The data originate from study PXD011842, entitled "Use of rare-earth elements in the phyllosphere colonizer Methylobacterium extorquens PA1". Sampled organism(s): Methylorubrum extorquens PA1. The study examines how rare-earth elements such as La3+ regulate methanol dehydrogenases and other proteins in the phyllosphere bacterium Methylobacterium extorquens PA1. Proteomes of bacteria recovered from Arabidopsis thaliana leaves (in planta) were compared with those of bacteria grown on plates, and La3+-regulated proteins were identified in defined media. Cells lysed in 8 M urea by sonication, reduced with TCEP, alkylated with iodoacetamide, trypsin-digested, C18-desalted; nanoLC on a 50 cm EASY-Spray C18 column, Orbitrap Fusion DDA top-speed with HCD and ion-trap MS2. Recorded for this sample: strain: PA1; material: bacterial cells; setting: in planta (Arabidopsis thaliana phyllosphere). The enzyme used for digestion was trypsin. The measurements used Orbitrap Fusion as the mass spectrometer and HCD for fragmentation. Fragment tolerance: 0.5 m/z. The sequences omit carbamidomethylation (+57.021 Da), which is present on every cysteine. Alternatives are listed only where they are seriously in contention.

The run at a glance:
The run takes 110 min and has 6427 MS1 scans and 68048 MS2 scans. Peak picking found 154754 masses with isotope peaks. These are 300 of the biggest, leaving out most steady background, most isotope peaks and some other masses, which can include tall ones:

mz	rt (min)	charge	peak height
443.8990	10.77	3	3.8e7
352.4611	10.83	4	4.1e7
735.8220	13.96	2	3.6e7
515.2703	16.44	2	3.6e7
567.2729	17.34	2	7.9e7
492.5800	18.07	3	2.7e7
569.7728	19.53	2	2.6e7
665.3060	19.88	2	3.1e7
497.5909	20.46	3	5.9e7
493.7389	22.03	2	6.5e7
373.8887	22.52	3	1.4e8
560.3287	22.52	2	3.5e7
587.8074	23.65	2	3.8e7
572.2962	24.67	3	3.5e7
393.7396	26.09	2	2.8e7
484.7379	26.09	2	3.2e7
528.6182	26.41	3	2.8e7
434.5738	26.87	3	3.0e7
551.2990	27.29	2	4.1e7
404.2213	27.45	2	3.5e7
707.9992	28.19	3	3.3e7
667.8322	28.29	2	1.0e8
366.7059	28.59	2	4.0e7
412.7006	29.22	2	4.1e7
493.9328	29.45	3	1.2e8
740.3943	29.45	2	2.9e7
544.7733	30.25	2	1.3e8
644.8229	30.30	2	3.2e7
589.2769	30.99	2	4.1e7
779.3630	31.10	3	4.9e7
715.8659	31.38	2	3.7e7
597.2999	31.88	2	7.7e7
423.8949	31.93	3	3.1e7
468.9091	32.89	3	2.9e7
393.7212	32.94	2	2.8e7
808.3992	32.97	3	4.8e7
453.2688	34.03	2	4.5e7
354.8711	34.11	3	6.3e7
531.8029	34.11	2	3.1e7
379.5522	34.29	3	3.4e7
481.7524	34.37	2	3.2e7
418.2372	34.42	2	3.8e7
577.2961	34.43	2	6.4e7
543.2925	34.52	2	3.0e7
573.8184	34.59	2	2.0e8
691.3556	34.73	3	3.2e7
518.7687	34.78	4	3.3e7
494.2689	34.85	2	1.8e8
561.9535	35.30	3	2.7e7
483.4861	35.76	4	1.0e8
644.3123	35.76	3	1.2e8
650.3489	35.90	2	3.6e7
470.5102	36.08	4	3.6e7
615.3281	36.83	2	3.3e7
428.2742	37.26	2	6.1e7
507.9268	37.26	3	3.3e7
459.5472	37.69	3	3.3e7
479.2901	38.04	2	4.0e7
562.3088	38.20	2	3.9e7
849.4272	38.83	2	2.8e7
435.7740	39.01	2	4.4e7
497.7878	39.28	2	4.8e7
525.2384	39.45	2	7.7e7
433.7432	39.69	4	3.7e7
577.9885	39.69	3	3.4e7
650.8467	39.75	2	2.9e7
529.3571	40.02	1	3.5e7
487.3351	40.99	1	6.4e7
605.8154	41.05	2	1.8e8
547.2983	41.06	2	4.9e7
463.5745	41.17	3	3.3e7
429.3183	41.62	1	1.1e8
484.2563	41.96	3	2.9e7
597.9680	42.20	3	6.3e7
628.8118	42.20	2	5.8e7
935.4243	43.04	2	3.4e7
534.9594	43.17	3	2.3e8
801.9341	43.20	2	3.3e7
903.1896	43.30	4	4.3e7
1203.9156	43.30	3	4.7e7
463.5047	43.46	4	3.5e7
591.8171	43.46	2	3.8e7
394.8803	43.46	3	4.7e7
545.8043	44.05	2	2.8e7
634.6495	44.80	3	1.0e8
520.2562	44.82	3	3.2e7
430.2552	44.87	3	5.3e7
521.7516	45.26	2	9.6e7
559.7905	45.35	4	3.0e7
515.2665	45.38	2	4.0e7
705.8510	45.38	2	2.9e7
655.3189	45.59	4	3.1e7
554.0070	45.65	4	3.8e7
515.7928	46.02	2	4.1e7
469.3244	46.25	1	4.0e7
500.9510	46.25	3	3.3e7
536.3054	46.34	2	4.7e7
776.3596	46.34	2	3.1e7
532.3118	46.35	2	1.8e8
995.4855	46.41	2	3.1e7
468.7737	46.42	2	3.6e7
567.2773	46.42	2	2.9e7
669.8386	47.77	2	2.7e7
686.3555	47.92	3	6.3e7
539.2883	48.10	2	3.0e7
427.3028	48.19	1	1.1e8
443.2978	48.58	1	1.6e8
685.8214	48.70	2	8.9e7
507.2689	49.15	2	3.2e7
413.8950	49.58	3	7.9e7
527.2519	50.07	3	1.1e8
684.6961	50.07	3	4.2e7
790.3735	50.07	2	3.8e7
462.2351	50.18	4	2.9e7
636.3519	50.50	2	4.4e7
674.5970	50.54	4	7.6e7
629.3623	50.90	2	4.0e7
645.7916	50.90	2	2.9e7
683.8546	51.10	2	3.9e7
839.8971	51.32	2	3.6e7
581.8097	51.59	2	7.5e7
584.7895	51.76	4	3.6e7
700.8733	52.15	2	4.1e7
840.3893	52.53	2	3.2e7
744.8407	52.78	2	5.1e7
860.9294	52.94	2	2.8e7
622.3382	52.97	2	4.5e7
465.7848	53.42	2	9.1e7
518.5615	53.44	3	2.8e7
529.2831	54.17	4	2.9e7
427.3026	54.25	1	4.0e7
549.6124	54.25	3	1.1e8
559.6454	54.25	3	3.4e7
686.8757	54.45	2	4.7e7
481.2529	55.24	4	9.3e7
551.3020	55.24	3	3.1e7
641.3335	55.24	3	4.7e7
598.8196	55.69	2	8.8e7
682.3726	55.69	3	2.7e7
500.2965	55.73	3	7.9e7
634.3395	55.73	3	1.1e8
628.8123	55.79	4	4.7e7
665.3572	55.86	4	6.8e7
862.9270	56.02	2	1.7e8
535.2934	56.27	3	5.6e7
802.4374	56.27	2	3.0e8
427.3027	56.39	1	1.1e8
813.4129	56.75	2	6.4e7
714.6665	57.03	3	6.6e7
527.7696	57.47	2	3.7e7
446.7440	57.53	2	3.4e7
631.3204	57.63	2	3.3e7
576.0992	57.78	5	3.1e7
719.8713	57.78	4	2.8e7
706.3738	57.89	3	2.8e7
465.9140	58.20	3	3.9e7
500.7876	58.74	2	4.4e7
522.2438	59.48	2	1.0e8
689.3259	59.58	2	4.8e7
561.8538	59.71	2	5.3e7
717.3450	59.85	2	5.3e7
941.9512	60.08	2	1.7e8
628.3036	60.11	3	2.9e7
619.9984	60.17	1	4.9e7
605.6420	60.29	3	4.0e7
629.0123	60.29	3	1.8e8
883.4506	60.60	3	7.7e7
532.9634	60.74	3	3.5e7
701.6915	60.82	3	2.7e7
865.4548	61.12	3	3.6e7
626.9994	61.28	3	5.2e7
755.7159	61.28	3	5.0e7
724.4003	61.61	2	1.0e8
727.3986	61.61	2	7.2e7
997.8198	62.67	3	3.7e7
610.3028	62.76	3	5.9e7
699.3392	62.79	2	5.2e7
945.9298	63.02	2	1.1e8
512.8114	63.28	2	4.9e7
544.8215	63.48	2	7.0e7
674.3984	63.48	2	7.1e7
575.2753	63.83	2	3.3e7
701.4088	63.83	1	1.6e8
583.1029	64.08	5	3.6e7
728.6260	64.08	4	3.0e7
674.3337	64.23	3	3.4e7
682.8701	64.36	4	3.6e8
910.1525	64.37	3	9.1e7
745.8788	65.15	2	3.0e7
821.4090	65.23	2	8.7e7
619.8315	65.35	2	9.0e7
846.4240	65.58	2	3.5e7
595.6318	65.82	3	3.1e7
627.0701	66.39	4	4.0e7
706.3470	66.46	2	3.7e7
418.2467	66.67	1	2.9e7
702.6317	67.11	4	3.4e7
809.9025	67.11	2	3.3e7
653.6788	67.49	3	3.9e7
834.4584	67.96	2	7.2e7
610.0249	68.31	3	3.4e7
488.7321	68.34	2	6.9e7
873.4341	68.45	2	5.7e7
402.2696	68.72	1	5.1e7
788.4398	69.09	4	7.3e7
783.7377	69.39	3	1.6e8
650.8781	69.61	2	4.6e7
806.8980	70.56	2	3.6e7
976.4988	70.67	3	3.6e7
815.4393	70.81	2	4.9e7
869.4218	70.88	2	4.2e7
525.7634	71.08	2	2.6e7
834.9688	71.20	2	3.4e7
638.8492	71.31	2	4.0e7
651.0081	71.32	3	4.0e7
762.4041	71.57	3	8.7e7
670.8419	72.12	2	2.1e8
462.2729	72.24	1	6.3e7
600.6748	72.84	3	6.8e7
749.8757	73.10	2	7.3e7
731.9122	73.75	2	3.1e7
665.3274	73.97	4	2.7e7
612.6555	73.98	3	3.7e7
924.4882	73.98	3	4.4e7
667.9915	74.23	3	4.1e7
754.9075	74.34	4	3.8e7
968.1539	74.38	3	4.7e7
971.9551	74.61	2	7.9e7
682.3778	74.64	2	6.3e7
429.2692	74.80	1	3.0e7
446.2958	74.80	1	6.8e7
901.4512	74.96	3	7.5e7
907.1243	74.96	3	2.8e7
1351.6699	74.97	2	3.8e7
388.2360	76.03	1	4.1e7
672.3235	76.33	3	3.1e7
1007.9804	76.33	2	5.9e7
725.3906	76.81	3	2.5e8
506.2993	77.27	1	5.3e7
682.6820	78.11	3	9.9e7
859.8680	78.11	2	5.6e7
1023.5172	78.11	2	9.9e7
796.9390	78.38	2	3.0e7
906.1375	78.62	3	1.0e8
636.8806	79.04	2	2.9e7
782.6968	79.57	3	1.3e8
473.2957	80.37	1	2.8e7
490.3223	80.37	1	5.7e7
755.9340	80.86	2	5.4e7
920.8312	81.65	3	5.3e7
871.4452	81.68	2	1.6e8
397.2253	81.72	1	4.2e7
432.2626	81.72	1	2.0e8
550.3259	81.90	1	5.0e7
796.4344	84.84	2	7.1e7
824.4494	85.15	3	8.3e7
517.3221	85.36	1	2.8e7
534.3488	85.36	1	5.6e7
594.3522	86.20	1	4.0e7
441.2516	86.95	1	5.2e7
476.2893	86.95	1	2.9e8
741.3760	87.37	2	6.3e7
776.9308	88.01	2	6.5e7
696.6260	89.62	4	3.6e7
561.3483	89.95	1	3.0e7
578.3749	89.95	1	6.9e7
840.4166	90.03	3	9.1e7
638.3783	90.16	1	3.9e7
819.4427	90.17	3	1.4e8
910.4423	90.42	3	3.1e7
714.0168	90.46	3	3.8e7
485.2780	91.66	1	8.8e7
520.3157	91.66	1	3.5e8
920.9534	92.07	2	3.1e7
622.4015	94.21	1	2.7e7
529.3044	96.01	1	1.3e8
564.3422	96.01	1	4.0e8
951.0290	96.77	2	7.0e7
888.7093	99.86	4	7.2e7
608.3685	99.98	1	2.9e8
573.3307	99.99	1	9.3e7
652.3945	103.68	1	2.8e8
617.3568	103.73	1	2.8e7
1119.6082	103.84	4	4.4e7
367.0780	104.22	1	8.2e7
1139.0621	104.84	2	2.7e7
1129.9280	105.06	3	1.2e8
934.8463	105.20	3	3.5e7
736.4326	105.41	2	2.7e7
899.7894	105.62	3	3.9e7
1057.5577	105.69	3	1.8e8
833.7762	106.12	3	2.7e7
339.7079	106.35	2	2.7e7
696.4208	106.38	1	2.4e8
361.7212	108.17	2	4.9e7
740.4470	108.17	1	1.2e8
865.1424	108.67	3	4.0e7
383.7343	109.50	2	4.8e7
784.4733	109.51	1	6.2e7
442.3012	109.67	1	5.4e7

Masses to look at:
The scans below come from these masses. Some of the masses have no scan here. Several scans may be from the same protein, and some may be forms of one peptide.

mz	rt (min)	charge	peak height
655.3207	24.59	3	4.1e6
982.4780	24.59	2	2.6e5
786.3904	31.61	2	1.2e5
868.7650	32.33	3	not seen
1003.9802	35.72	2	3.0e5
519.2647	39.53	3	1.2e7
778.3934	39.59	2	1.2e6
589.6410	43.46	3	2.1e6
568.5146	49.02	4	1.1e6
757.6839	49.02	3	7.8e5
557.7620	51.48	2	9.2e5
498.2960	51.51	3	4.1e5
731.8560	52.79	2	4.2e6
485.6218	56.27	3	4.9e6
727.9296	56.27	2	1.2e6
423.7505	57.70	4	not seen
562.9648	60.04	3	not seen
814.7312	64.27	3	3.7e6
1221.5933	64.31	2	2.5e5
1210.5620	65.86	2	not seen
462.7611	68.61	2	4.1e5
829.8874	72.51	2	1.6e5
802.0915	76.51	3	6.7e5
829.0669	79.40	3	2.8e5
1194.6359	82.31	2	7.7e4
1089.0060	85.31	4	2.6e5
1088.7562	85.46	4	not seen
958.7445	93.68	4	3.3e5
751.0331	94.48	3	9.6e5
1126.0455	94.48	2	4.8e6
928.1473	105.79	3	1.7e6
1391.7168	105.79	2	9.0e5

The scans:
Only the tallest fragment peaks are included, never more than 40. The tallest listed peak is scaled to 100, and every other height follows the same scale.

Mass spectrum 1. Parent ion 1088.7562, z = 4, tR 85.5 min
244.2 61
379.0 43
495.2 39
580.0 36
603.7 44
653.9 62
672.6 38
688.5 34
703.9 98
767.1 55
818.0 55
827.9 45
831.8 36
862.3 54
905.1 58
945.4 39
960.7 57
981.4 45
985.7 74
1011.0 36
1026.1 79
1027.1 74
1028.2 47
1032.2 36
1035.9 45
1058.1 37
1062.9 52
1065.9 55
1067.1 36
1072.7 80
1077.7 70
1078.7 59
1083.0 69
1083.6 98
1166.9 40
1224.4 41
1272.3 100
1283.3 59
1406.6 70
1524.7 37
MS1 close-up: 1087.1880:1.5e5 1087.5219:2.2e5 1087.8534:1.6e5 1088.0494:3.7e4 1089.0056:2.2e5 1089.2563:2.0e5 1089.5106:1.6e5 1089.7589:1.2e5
Proposed peptide: none found

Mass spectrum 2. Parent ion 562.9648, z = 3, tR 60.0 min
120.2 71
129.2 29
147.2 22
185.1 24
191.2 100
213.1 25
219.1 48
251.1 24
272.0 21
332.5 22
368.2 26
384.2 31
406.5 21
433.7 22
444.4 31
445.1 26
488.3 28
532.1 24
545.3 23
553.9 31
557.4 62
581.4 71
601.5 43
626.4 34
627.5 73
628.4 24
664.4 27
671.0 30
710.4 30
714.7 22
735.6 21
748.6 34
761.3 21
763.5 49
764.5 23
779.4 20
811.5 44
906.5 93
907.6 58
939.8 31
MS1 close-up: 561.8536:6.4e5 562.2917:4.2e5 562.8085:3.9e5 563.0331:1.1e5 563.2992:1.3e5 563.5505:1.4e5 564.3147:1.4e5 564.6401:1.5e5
Proposed peptide: LHSVLGGVLTEYENR, firm, 99%
Peak labels: y4 = 581.4, y5 = 710.4, y6 = 811.5, y6²⁺ = 406.5, b2 = 251.1, b7 = 664.4, b8 = 763.5, b11²⁺ = 553.9, precursor-H2O³⁺ = 557.4, b8 13C = 764.5

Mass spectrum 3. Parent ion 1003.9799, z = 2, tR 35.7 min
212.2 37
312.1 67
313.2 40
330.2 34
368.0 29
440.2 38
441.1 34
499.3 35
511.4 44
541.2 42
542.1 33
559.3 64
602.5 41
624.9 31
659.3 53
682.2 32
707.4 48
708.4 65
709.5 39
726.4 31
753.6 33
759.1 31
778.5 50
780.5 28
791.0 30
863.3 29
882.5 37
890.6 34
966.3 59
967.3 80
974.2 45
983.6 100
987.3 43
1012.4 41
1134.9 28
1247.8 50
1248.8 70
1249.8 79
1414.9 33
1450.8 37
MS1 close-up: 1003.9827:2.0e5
Proposed peptide: (+43.01)-ANTQTSNPENEAPVHVQK, tentative, 40%
Peak labels: y4 = 511.4, y6 = 707.4, y7 = 778.5, y11 = 1247.8, b3 = 330.2, b5 = 559.3, b4-H2O = 440.2

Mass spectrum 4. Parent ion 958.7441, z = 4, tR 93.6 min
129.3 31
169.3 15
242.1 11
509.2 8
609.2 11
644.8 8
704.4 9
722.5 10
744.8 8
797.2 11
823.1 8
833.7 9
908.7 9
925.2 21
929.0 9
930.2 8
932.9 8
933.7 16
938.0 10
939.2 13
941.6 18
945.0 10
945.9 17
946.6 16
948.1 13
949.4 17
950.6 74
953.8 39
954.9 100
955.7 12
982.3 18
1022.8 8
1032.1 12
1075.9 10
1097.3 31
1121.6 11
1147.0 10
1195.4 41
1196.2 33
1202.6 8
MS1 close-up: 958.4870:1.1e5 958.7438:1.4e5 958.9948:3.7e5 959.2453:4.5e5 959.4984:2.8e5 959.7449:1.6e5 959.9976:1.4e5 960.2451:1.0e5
Proposed peptide: LKPGSATLPFFGVQPVMVDAEGKILDGACEGNLCIK, good, 90%
Peak labels: y6 = 704.4, y18²⁺ = 982.3, y20²⁺ = 1097.3, y21²⁺ = 1147.0, y22²⁺ = 1195.4, y22³⁺ = 797.2, b12²⁺ = 609.2, b14²⁺ = 722.5, y1-H2O = 129.3, b24-NH3³⁺ = 823.1, y10 or b22²⁺ = 1121.6

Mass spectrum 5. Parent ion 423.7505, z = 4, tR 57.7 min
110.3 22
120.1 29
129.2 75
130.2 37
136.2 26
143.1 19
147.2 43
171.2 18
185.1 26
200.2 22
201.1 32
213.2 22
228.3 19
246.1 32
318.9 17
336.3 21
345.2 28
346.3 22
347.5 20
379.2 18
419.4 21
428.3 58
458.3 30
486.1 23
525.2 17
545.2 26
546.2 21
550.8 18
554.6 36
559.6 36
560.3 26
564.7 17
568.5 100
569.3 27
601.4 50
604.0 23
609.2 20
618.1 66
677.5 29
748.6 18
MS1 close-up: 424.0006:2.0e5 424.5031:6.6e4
Proposed peptide: (+43.01)-RLDKDLVDHVIVVK, good, 85%
Peak labels: y1 = 147.2, y2 = 246.1, y3 = 345.2, y4 = 458.3, b1 = 200.2, b3 = 428.3, b5²⁺ = 336.3, b9²⁺ = 568.5, b10²⁺ = 618.1, y1-H2O = 129.2, y2-H2O = 228.3, precursor-H2O⁴⁺ = 419.4

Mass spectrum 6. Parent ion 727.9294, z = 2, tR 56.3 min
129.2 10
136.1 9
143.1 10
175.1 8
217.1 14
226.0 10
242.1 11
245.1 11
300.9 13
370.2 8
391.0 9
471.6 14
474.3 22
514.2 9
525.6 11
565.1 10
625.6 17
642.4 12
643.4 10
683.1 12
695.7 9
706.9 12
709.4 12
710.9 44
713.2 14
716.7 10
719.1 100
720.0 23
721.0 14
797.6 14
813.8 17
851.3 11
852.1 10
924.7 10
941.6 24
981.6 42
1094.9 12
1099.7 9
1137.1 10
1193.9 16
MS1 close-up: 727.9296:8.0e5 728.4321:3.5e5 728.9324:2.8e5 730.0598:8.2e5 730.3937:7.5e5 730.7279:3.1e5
Proposed peptide: MILRQPLEIVSR, firm, 99%
Peak labels: y1 = 175.1, y4 = 474.3, y6 = 716.7, y7 = 813.8, y8 = 941.6, y8²⁺ = 471.6, b2 = 245.1, b4 = 514.2, b5 = 642.4, b8 = 981.6, b9 = 1094.9, b10 = 1193.9, y8-NH3 = 924.7, b5-NH3 = 625.6, a2 = 217.1, precursor-H2O²⁺ = 719.1

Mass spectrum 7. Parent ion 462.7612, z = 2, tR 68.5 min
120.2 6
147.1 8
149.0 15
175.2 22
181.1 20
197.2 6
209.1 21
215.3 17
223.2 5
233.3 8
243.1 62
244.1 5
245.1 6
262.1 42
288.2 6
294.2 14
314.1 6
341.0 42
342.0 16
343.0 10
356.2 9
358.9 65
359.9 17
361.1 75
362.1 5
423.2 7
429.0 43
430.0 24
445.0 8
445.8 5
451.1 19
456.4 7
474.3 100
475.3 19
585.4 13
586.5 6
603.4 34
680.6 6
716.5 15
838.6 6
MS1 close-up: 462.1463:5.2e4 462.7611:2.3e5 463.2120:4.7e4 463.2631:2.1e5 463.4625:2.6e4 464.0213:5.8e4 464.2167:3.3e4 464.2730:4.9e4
Compared with scan 6, this peptide measures about 530.34 Da lighter. Recurring here: scan 6's y1, y4 and y6. Shifted by that mass: scan 6's b8 to 451.1 (b4 here).
Proposed peptide: (-17.03)-QPLEIVSR, firm, 99%
Peak labels: y1 = 175.2, y2 = 262.1, y3 = 361.1, y4 = 474.3, y5 = 603.4, y6 = 716.5, y6²⁺ = 358.9, b2 = 209.1, b4 = 451.1, y2-NH3 = 245.1, y4-H2O = 456.4, y5-H2O = 585.4, a2 = 181.1, a3 = 294.2, a4 = 423.2, y3 13C = 362.1, y4 13C = 475.3, y5-H2O 13C = 586.5

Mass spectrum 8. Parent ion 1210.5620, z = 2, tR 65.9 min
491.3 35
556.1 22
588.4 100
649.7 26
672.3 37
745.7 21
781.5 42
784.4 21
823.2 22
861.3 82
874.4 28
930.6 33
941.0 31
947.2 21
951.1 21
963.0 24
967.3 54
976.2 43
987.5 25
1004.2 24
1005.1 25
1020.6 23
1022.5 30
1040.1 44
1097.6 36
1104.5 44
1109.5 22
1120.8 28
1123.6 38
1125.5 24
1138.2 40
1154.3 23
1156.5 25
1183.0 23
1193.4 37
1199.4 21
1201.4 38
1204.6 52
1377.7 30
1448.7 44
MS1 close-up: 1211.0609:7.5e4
Proposed peptide: ILDGACEGNLCIKDSWPGQMR, firm, 99%
Peak labels: y4 = 491.3, y5 = 588.4, y7 = 861.3, y9 = 1104.5, y11 = 1377.7, y18²⁺ = 1040.1, y19²⁺ = 1097.6, y20²⁺ = 1154.3, b9 = 930.6, b20²⁺ = 1123.6, y16²⁺ or y8 = 976.2, precursor-H2O²⁺ = 1201.4

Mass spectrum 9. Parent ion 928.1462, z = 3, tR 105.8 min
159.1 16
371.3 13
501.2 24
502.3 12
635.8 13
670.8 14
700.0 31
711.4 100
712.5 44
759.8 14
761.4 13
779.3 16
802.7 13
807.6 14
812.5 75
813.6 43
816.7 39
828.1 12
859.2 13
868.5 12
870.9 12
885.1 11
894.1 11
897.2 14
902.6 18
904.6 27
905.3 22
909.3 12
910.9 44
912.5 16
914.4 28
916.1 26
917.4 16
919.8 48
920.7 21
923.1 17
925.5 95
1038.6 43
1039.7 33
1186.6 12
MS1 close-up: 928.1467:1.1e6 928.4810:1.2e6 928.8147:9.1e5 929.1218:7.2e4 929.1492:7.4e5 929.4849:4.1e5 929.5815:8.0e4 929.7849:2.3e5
Proposed peptide: CPIVDTWWQTETGGILITPLPGATR, good, 90%
Peak labels: y5 = 501.2, y7 = 711.4, y8 = 812.5, y9 = 925.5, y10 = 1038.6, b3 = 371.3, b9 = 1186.6, b14²⁺ = 816.7, b14-H2O²⁺ = 807.6, immonium W = 159.1, y7 13C = 712.5, y8 13C = 813.6, y10 13C = 1039.7

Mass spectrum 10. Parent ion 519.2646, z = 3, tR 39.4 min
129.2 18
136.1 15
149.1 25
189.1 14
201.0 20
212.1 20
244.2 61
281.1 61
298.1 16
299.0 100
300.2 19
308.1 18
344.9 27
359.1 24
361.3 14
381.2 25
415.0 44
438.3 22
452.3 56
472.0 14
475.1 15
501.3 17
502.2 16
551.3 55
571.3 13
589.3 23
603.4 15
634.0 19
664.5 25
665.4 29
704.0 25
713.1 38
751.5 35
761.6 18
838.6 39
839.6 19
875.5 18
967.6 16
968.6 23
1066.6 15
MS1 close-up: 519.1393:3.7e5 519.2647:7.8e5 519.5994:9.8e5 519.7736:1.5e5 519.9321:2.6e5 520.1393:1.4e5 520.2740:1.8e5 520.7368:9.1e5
Proposed peptide: MGTAEVESSLVAHPK, firm, 99%
Peak labels: y2 = 244.2, y3 = 381.2, y4 = 452.3, y5 = 551.3, y6 = 664.5, y7 = 751.5, y8 = 838.6, y9 = 967.6, y10 = 1066.6, y12²⁺ = 634.0, y14²⁺ = 713.1, b2 = 189.1, b4 = 361.3, b6 = 589.3, y1-H2O = 129.2, y14-H2O²⁺ = 704.0, b6-H2O = 571.3, y8 13C = 839.6

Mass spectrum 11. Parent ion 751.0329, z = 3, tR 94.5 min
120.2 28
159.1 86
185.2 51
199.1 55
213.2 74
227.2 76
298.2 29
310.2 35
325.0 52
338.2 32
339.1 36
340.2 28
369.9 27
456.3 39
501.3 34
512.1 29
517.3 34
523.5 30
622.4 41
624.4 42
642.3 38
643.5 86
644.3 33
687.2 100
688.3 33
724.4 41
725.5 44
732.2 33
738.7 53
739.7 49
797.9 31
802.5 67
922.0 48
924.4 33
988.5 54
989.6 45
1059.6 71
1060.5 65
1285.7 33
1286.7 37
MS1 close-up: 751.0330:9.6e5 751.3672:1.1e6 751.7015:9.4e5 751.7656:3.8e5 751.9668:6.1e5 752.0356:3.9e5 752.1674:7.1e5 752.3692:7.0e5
Proposed peptide: VLGSVGEPINPEAWDWYYR, firm, 99%
Peak labels: y2 = 338.2, y3 = 501.3, y4 = 687.2, y5 = 802.5, y6 = 988.5, y7 = 1059.6, y9 = 1285.7, y9²⁺ = 643.5, b2 = 213.2, b5 = 456.3, b7 = 642.3, b14²⁺ = 725.5, b11-H2O²⁺ = 523.5, a2 = 185.2, immonium W = 159.1, y4 13C = 688.3

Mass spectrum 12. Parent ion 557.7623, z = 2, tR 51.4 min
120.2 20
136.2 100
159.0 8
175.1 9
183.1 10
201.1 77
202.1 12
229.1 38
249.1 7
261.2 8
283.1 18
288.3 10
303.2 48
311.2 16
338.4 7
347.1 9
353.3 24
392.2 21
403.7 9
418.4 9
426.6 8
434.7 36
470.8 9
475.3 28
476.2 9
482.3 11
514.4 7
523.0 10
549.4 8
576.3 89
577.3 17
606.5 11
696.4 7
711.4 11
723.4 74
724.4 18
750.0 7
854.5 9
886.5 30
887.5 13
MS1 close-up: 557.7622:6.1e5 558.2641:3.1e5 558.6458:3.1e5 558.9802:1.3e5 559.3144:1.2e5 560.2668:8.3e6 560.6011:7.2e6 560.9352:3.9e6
Proposed peptide: DLYFTGDGAR, firm, 99%
Peak labels: y1 = 175.1, y3 = 303.2, y5 = 475.3, y6 = 576.3, y7 = 723.4, y8 = 886.5, b2 = 229.1, b3 = 392.2, y7-H2O²⁺ = 353.3, y8-H2O²⁺ = 434.7, a2 = 201.1, immonium F = 120.2, immonium Y = 136.2, y5 13C = 476.2, y6 13C = 577.3, y7 13C = 724.4, y8 13C = 887.5

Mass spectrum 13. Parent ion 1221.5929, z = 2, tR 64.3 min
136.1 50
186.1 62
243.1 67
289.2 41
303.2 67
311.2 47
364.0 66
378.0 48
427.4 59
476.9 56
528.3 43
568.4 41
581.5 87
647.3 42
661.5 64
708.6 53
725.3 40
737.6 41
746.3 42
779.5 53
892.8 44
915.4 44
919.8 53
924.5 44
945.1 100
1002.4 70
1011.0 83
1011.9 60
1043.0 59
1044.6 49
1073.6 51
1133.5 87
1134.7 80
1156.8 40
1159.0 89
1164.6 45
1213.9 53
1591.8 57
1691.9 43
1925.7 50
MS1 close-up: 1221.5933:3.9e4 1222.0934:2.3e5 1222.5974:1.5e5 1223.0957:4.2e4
Proposed peptide: GQGIYAYVTLNEGEEGTDELRK, tentative, 60%
Peak labels: y2 = 303.2, y10 = 1133.5, b2 = 186.1, b3 = 243.1, a7 = 725.3, immonium Y = 136.1

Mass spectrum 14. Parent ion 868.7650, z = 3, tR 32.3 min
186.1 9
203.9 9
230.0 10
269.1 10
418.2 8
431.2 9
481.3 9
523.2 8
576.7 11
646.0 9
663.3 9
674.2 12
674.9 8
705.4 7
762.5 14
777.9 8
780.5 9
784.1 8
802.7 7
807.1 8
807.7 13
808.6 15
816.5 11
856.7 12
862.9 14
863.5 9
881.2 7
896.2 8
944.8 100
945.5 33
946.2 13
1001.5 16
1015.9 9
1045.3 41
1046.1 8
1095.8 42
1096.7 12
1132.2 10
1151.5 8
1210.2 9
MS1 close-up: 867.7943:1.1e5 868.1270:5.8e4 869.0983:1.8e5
Proposed peptide: ANTQTSNPENEAPVHVQKLDAQGR, good, 90%
Peak labels: y4 = 431.2, y10 = 1151.5, y12²⁺ = 674.2, y16²⁺ = 896.2, y17²⁺ = 944.8, y18²⁺ = 1001.5, y19²⁺ = 1045.3, y20²⁺ = 1095.8, y22²⁺ = 1210.2, y22³⁺ = 807.1, b2 = 186.1, b3-H2O = 269.1, precursor-H2O³⁺ = 862.9

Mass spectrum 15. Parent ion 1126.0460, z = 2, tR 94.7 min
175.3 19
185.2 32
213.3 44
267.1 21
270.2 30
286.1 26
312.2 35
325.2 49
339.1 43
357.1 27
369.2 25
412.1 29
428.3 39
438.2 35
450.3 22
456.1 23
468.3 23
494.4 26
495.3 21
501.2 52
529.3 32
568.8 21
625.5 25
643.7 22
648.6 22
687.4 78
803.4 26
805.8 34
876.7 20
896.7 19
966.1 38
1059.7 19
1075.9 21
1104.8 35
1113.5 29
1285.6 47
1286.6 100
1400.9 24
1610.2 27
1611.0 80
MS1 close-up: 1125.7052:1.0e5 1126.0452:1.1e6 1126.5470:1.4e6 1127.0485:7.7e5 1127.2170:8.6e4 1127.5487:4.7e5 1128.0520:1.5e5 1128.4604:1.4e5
Same neutral mass as scan 11, at another charge and at about the same time. The peaks in common include that scan's b2, b5, y3, y4, y7, y9 and y9²⁺.
Proposed peptide: VLGSVGEPINPEAWDWYYR, firm, 99%
Peak labels: y1 = 175.3, y3 = 501.2, y4 = 687.4, y7 = 1059.7, y9 = 1285.6, y9²⁺ = 643.7, y12²⁺ = 805.8, b2 = 213.3, b3 = 270.2, b4 = 357.1, b5 = 456.1, b4-H2O = 339.1, b5-H2O = 438.2, a2 = 185.2, a5 = 428.3

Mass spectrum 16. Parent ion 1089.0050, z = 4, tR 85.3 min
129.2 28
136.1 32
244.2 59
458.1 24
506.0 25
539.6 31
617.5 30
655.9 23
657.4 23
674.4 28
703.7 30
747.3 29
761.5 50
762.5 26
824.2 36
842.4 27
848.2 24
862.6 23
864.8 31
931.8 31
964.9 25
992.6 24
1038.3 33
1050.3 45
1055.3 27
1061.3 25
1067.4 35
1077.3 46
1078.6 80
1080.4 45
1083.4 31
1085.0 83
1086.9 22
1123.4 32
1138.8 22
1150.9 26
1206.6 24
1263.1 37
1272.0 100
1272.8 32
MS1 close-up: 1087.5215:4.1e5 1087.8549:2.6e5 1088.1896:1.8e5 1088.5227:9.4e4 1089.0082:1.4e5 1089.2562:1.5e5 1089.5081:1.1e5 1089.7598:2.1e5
Proposed peptide: DVYYHEAAEQVTDECPAEAVEAEHPLFILYTSGSTGQPK as its M+1 isotope, good, 85%
Peak labels: y2 = 244.2, y6 = 617.5, y7 = 674.4, y8 = 761.5, y9 = 862.6, y11 = 1138.8, y19²⁺ = 1038.3, y21²⁺ = 1123.4, y24²⁺ = 1272.0, y24³⁺ = 848.2, b9 = 1078.6, b10 = 1206.6, y1-H2O = 129.2, y7-NH3 = 657.4, immonium Y = 136.1, y8 13C = 762.5

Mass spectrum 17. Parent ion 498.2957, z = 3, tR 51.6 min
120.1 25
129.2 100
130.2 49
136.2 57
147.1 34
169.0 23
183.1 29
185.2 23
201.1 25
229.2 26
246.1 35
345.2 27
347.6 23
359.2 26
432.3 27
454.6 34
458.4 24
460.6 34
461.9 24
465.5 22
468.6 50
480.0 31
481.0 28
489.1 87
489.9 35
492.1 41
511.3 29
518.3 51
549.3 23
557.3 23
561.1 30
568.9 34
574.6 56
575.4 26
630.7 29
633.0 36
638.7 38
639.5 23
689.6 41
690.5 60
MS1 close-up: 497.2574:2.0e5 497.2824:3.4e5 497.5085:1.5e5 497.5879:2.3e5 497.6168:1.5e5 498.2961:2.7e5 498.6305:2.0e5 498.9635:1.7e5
Compared with scan 5, the neutral mass is about 199.11 Da lighter. Shared peaks include that scan's y1, y2, y3 and y4. Shifted by that mass, divided by the ion's charge: that scan's b9²⁺ to 468.6 (b8²⁺ here), b10²⁺ to 518.3 (b9²⁺ here).
Proposed peptide: LDKDLVDHVIVVK, firm, 99%
Peak labels: y1 = 147.1, y2 = 246.1, y3 = 345.2, y4 = 458.4, y5 = 557.3, y6²⁺ = 347.6, y9²⁺ = 511.3, y10²⁺ = 568.9, y11²⁺ = 633.0, y12²⁺ = 690.5, b8²⁺ = 468.6, b9²⁺ = 518.3, b10²⁺ = 574.6, y1-H2O = 129.2, a2 = 201.1, b2 or y2-NH3 = 229.2

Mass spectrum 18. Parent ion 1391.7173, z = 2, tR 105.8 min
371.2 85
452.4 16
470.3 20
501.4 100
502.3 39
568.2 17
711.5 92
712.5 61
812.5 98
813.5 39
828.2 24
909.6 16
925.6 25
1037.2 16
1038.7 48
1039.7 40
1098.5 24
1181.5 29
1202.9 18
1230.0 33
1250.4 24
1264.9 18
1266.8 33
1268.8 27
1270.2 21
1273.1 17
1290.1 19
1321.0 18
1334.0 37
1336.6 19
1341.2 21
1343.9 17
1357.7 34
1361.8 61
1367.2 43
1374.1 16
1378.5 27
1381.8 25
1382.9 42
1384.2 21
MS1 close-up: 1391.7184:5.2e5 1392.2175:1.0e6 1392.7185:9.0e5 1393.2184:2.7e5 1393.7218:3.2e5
The same neutral mass as scan 9, at another charge and at about the same time. Shared peaks include scan 9's b3, y5, y7, y8, y9 and y10.
Proposed peptide: CPIVDTWWQTETGGILITPLPGATR, good, 90%
Peak labels: y5 = 501.4, y7 = 711.5, y8 = 812.5, y9 = 925.6, y10 = 1038.7, b3 = 371.2, b4 = 470.3, b4-H2O = 452.4, precursor-H2O²⁺ = 1382.9, y5 13C = 502.3, y8 13C = 813.5, y10 13C = 1039.7

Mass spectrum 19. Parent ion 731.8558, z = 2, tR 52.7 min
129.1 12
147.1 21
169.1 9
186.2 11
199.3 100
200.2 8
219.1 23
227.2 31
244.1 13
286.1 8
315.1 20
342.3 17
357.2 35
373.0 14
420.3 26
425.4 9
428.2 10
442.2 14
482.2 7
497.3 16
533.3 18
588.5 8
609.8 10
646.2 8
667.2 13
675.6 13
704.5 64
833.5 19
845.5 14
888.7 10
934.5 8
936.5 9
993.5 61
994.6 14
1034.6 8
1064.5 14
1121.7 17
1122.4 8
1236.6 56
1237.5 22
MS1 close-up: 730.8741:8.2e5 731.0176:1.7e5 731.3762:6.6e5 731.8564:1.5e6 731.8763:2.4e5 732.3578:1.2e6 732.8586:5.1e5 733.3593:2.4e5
Compared with scan 8, this peptide measures about 957.41 Da lighter. Shifted by that mass, divided by the ion's charge: that scan's y9 to 147.1 (y1 here), y11 to 420.3 (y3 here), y20²⁺ to 675.6 (y12²⁺ here).
Proposed peptide: ILDGACEGNLCIK, firm, 99%
Peak labels: y1 = 147.1, y3 = 420.3, y4 = 533.3, y6 = 704.5, y7 = 833.5, y8 = 993.5, y8²⁺ = 497.3, y9 = 1064.5, y10 = 1121.7, y11 = 1236.6, y12²⁺ = 675.6, b2 = 227.2, b3 = 342.3, y1-H2O = 129.1, y11-H2O²⁺ = 609.8, a2 = 199.3, a5 = 442.2, y8 13C = 994.6, y11 13C = 1237.5

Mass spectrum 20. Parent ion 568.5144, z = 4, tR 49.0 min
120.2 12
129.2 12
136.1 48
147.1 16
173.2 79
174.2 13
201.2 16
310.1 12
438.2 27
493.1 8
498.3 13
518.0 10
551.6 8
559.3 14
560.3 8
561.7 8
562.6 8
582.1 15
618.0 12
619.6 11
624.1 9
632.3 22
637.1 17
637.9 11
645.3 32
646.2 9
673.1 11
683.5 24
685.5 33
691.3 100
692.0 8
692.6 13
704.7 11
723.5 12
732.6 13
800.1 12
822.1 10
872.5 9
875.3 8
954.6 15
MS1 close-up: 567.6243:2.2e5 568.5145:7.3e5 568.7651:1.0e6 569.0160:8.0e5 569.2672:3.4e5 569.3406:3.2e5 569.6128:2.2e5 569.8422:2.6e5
Proposed peptide: TVYGDHERFEQTYFSTYK, firm, 99%
Peak labels: y1 = 147.1, y2 = 310.1, y4 = 498.3, y5 = 645.3, y12²⁺ = 800.1, y15²⁺ = 954.6, y16³⁺ = 691.3, b2 = 201.2, b12²⁺ = 732.6, y1-H2O = 129.2, b12-H2O²⁺ = 723.5, a2 = 173.2, b10²⁺ or y14³⁺ = 618.0, immonium F = 120.2, immonium Y = 136.1, y5 13C = 646.2

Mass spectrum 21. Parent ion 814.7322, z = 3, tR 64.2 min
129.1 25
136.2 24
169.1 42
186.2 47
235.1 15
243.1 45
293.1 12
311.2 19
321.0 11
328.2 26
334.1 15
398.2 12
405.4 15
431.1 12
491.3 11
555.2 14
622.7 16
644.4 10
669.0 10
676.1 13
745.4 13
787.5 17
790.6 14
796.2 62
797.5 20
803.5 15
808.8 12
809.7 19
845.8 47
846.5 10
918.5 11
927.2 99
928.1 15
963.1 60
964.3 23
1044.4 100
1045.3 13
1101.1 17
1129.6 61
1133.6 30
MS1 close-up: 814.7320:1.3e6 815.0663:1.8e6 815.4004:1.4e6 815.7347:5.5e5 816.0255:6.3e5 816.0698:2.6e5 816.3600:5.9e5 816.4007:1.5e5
Proposed peptide: GQGIYAYVTLNEGEEGTDELRK, good, 90%
Peak labels: y10 = 1133.6, y13²⁺ = 745.4, y14²⁺ = 796.2, y15²⁺ = 845.8, y16²⁺ = 927.2, y18²⁺ = 1044.4, b2 = 186.2, b3 = 243.1, y1-H2O = 129.1, b2-NH3 = 169.1, a4 = 328.2, a5 or y13-H2O³⁺ = 491.3, precursor-H2O³⁺ = 808.8, immonium Y = 136.2

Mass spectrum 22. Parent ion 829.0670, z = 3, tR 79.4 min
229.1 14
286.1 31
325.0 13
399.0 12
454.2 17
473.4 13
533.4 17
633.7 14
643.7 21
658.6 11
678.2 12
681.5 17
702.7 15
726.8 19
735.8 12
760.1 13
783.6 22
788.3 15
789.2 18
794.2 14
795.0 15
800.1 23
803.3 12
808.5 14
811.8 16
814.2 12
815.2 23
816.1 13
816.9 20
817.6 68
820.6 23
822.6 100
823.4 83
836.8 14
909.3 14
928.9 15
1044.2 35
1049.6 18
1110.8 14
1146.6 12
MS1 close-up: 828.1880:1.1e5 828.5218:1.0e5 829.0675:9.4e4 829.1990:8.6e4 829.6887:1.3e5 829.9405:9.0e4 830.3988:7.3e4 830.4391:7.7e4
Proposed peptide: unknown

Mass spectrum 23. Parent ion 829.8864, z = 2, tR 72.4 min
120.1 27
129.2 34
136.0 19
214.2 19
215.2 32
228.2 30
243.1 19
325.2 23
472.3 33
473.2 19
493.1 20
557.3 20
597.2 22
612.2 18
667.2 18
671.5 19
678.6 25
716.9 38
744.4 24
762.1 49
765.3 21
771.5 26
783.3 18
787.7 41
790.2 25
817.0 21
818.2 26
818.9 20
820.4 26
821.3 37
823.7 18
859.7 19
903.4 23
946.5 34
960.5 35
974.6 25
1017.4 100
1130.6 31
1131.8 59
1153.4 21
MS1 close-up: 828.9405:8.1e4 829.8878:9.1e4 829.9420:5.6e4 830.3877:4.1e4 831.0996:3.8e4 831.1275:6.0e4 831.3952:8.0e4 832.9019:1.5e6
Proposed peptide: ELASQIADSFSDYGR, firm, 99%
Peak labels: y5 = 597.2, y6 = 744.4, y8 = 946.5, y9 = 1017.4, y10 = 1130.6, y14²⁺ = 765.3, b2 = 243.1, y2-H2O = 214.2, a2 = 215.2, precursor-H2O²⁺ = 821.3, immonium F = 120.1, immonium Y = 136.0

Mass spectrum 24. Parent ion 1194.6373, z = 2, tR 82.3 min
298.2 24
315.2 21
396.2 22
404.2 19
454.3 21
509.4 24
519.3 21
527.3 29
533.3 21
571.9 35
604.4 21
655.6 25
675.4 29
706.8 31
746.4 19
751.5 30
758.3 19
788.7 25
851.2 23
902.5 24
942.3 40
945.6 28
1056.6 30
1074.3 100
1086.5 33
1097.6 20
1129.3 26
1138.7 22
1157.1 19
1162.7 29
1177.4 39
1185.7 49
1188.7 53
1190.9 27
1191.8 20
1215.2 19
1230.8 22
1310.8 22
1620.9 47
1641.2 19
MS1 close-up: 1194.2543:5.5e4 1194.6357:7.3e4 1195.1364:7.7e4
Proposed peptide: LKPGSATLPFFGVQPVMVDAEGK, good, 90%
Peak labels: y4 = 404.2, y5 = 519.3, y9 = 945.6, y15 = 1620.9, y21²⁺ = 1074.3, b4 = 396.2, b7 = 655.6, y3-H2O = 315.2, y10-NH3 = 1056.6, y22-H2O²⁺ = 1129.3, b8-NH3 = 751.5, precursor-H2O²⁺ = 1185.7

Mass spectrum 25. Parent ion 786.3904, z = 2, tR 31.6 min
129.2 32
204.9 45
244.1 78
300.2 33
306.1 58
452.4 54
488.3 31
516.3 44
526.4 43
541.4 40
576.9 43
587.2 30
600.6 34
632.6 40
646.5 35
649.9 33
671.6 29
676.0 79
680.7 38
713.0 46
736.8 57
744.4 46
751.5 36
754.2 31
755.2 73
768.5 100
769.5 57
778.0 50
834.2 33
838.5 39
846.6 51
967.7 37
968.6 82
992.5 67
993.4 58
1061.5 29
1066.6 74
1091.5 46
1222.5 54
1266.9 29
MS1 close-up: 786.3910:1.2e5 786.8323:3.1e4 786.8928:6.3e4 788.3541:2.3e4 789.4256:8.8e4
Relative to scan 10, this peptide measures about 15.99 Da heavier. Shared peaks include scan 10's y2, y4, y7, y8, y9, y10 and y14²⁺. Shifted by that mass: that scan's b2 to 204.9.
Proposed peptide: M(+15.99)GTAEVESSLVAHPK, firm, 99%
Peak labels: y2 = 244.1, y4 = 452.4, y7 = 751.5, y8 = 838.5, y9 = 967.7, y10 = 1066.6, y12 = 1266.9, y14²⁺ = 713.0, b2 = 204.9, b3 = 306.1, y6-H2O = 646.5, b5-H2O = 488.3, b6-H2O = 587.2

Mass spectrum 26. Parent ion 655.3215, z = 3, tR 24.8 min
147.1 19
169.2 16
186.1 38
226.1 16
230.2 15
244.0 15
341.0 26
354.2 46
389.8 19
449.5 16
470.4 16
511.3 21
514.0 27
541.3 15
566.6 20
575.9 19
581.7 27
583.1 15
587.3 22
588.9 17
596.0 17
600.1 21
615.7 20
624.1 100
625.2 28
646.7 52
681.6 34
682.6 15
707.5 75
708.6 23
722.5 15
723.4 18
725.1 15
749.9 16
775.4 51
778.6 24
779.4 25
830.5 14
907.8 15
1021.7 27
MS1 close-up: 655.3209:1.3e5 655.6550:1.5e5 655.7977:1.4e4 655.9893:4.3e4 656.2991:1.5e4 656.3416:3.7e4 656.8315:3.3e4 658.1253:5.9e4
Compared with scan 14, the neutral mass is about 640.33 Da lighter. The peaks in common include scan 14's b2. Shifted by that mass, divided by the ion's charge: that scan's y12²⁺ to 354.2 (y6²⁺ here), y16²⁺ to 575.9 (y10²⁺ here), y17²⁺ to 624.1 (y11²⁺ here), y18²⁺ to 681.6 (y12²⁺ here), y19²⁺ to 725.1 (y13²⁺ here).
Proposed peptide: ANTQTSNPENEAPVHVQK, firm, 99%
Peak labels: y1 = 147.1, y6 = 707.5, y6²⁺ = 354.2, y7 = 778.6, y7²⁺ = 389.8, y8 = 907.8, y9 = 1021.7, y10²⁺ = 575.9, y11²⁺ = 624.1, y12²⁺ = 681.6, y13²⁺ = 725.1, y14²⁺ = 775.4, b2 = 186.1, y15-H2O²⁺ = 830.5, b2-NH3 = 169.2, y4 or y9²⁺ = 511.3, y6 13C = 708.6

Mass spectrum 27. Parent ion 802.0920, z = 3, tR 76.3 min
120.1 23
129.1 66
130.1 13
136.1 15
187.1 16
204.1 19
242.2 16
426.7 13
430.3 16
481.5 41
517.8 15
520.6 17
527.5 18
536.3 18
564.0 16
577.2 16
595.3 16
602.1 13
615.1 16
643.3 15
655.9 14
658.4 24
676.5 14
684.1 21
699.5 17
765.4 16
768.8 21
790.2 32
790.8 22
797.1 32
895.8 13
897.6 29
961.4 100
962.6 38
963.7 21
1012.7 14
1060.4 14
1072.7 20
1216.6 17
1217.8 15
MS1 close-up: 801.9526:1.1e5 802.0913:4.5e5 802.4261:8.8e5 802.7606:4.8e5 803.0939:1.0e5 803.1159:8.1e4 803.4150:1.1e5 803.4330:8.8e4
Proposed peptide: LKPGSATLPFFGVQPVM(+15.99)VDAEGK, good, 90%
Peak labels: y2 = 204.1, y7 = 765.4, y9 = 961.4, y9²⁺ = 481.5, b2 = 242.2, b12 = 1216.6, b13²⁺ = 658.4, y1-H2O = 129.1, y2-NH3 = 187.1, b6-H2O = 536.3, immonium F = 120.1, y9 13C = 962.6, b12 13C = 1217.8

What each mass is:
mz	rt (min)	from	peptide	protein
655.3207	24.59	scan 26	ANTQTSNPENEAPVHVQK	rpsI
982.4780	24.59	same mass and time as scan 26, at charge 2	ANTQTSNPENEAPVHVQK	rpsI
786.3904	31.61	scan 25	M(+15.99)GTAEVESSLVAHPK	acsA
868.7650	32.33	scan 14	ANTQTSNPENEAPVHVQKLDAQGR	rpsI
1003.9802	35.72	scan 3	(+43.01)-ANTQTSNPENEAPVHVQK (only a guess)	rpsI, if the peptide is right
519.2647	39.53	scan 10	MGTAEVESSLVAHPK	acsA
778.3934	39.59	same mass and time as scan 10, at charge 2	MGTAEVESSLVAHPK	acsA
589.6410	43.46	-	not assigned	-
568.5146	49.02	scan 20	TVYGDHERFEQTYFSTYK	acsA
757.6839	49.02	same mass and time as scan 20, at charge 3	TVYGDHERFEQTYFSTYK	acsA
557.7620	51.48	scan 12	DLYFTGDGAR	acsA
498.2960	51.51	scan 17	LDKDLVDHVIVVK	acsA
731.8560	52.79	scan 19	ILDGACEGNLCIK	acsA
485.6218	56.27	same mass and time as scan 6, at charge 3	MILRQPLEIVSR	rpsI
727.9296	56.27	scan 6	MILRQPLEIVSR	rpsI
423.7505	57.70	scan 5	(+43.01)-RLDKDLVDHVIVVK	acsA
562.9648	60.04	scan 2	LHSVLGGVLTEYENR	DUF3467 domain-containing protein (A0A1S1P4G4)
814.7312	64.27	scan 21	GQGIYAYVTLNEGEEGTDELRK	acsA
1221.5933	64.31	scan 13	GQGIYAYVTLNEGEEGTDELRK (uncertain)	acsA, if the peptide is right
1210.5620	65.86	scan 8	ILDGACEGNLCIKDSWPGQMR	acsA
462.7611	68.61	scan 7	(-17.03)-QPLEIVSR	rpsI
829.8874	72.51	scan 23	ELASQIADSFSDYGR	DEAD-box ATP-dependent RNA helicase RhpA (B7KPP7)
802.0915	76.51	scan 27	LKPGSATLPFFGVQPVM(+15.99)VDAEGK	acsA
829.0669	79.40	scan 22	not assigned	-
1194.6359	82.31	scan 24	LKPGSATLPFFGVQPVMVDAEGK	acsA
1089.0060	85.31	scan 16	DVYYHEAAEQVTDECPAEAVEAEHPLFILYTSGSTGQPK as its M+1 isotope	acsA
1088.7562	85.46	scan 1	not assigned	-
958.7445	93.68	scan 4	LKPGSATLPFFGVQPVMVDAEGKILDGACEGNLCIK	acsA
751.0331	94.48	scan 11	VLGSVGEPINPEAWDWYYR	acsA
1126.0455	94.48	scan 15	VLGSVGEPINPEAWDWYYR	acsA
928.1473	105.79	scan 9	CPIVDTWWQTETGGILITPLPGATR	acsA
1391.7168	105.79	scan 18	CPIVDTWWQTETGGILITPLPGATR	acsA

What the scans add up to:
- Scans 4, 5, 8, 9, 10, 11, 12, 15, 16, 17, 18, 19, 20, 21, 24, 25 and 27: 13 peptides of Acetyl-coenzyme A synthetase (acsA, A9W5V0, Methylorubrum extorquens). These scans cover residues 207-220, 233-271, 381-399, 406-502, 526-540 and 555-576 of its 649 residues. Scan 13 may belong here too.
- Scans 6, 7, 14 and 26: 4 peptides of Small ribosomal subunit protein uS9 (rpsI, A9W606, Methylorubrum extorquens). These scans cover residues 13-36 and 77-88 of its 161 residues. Scan 3 may belong here too.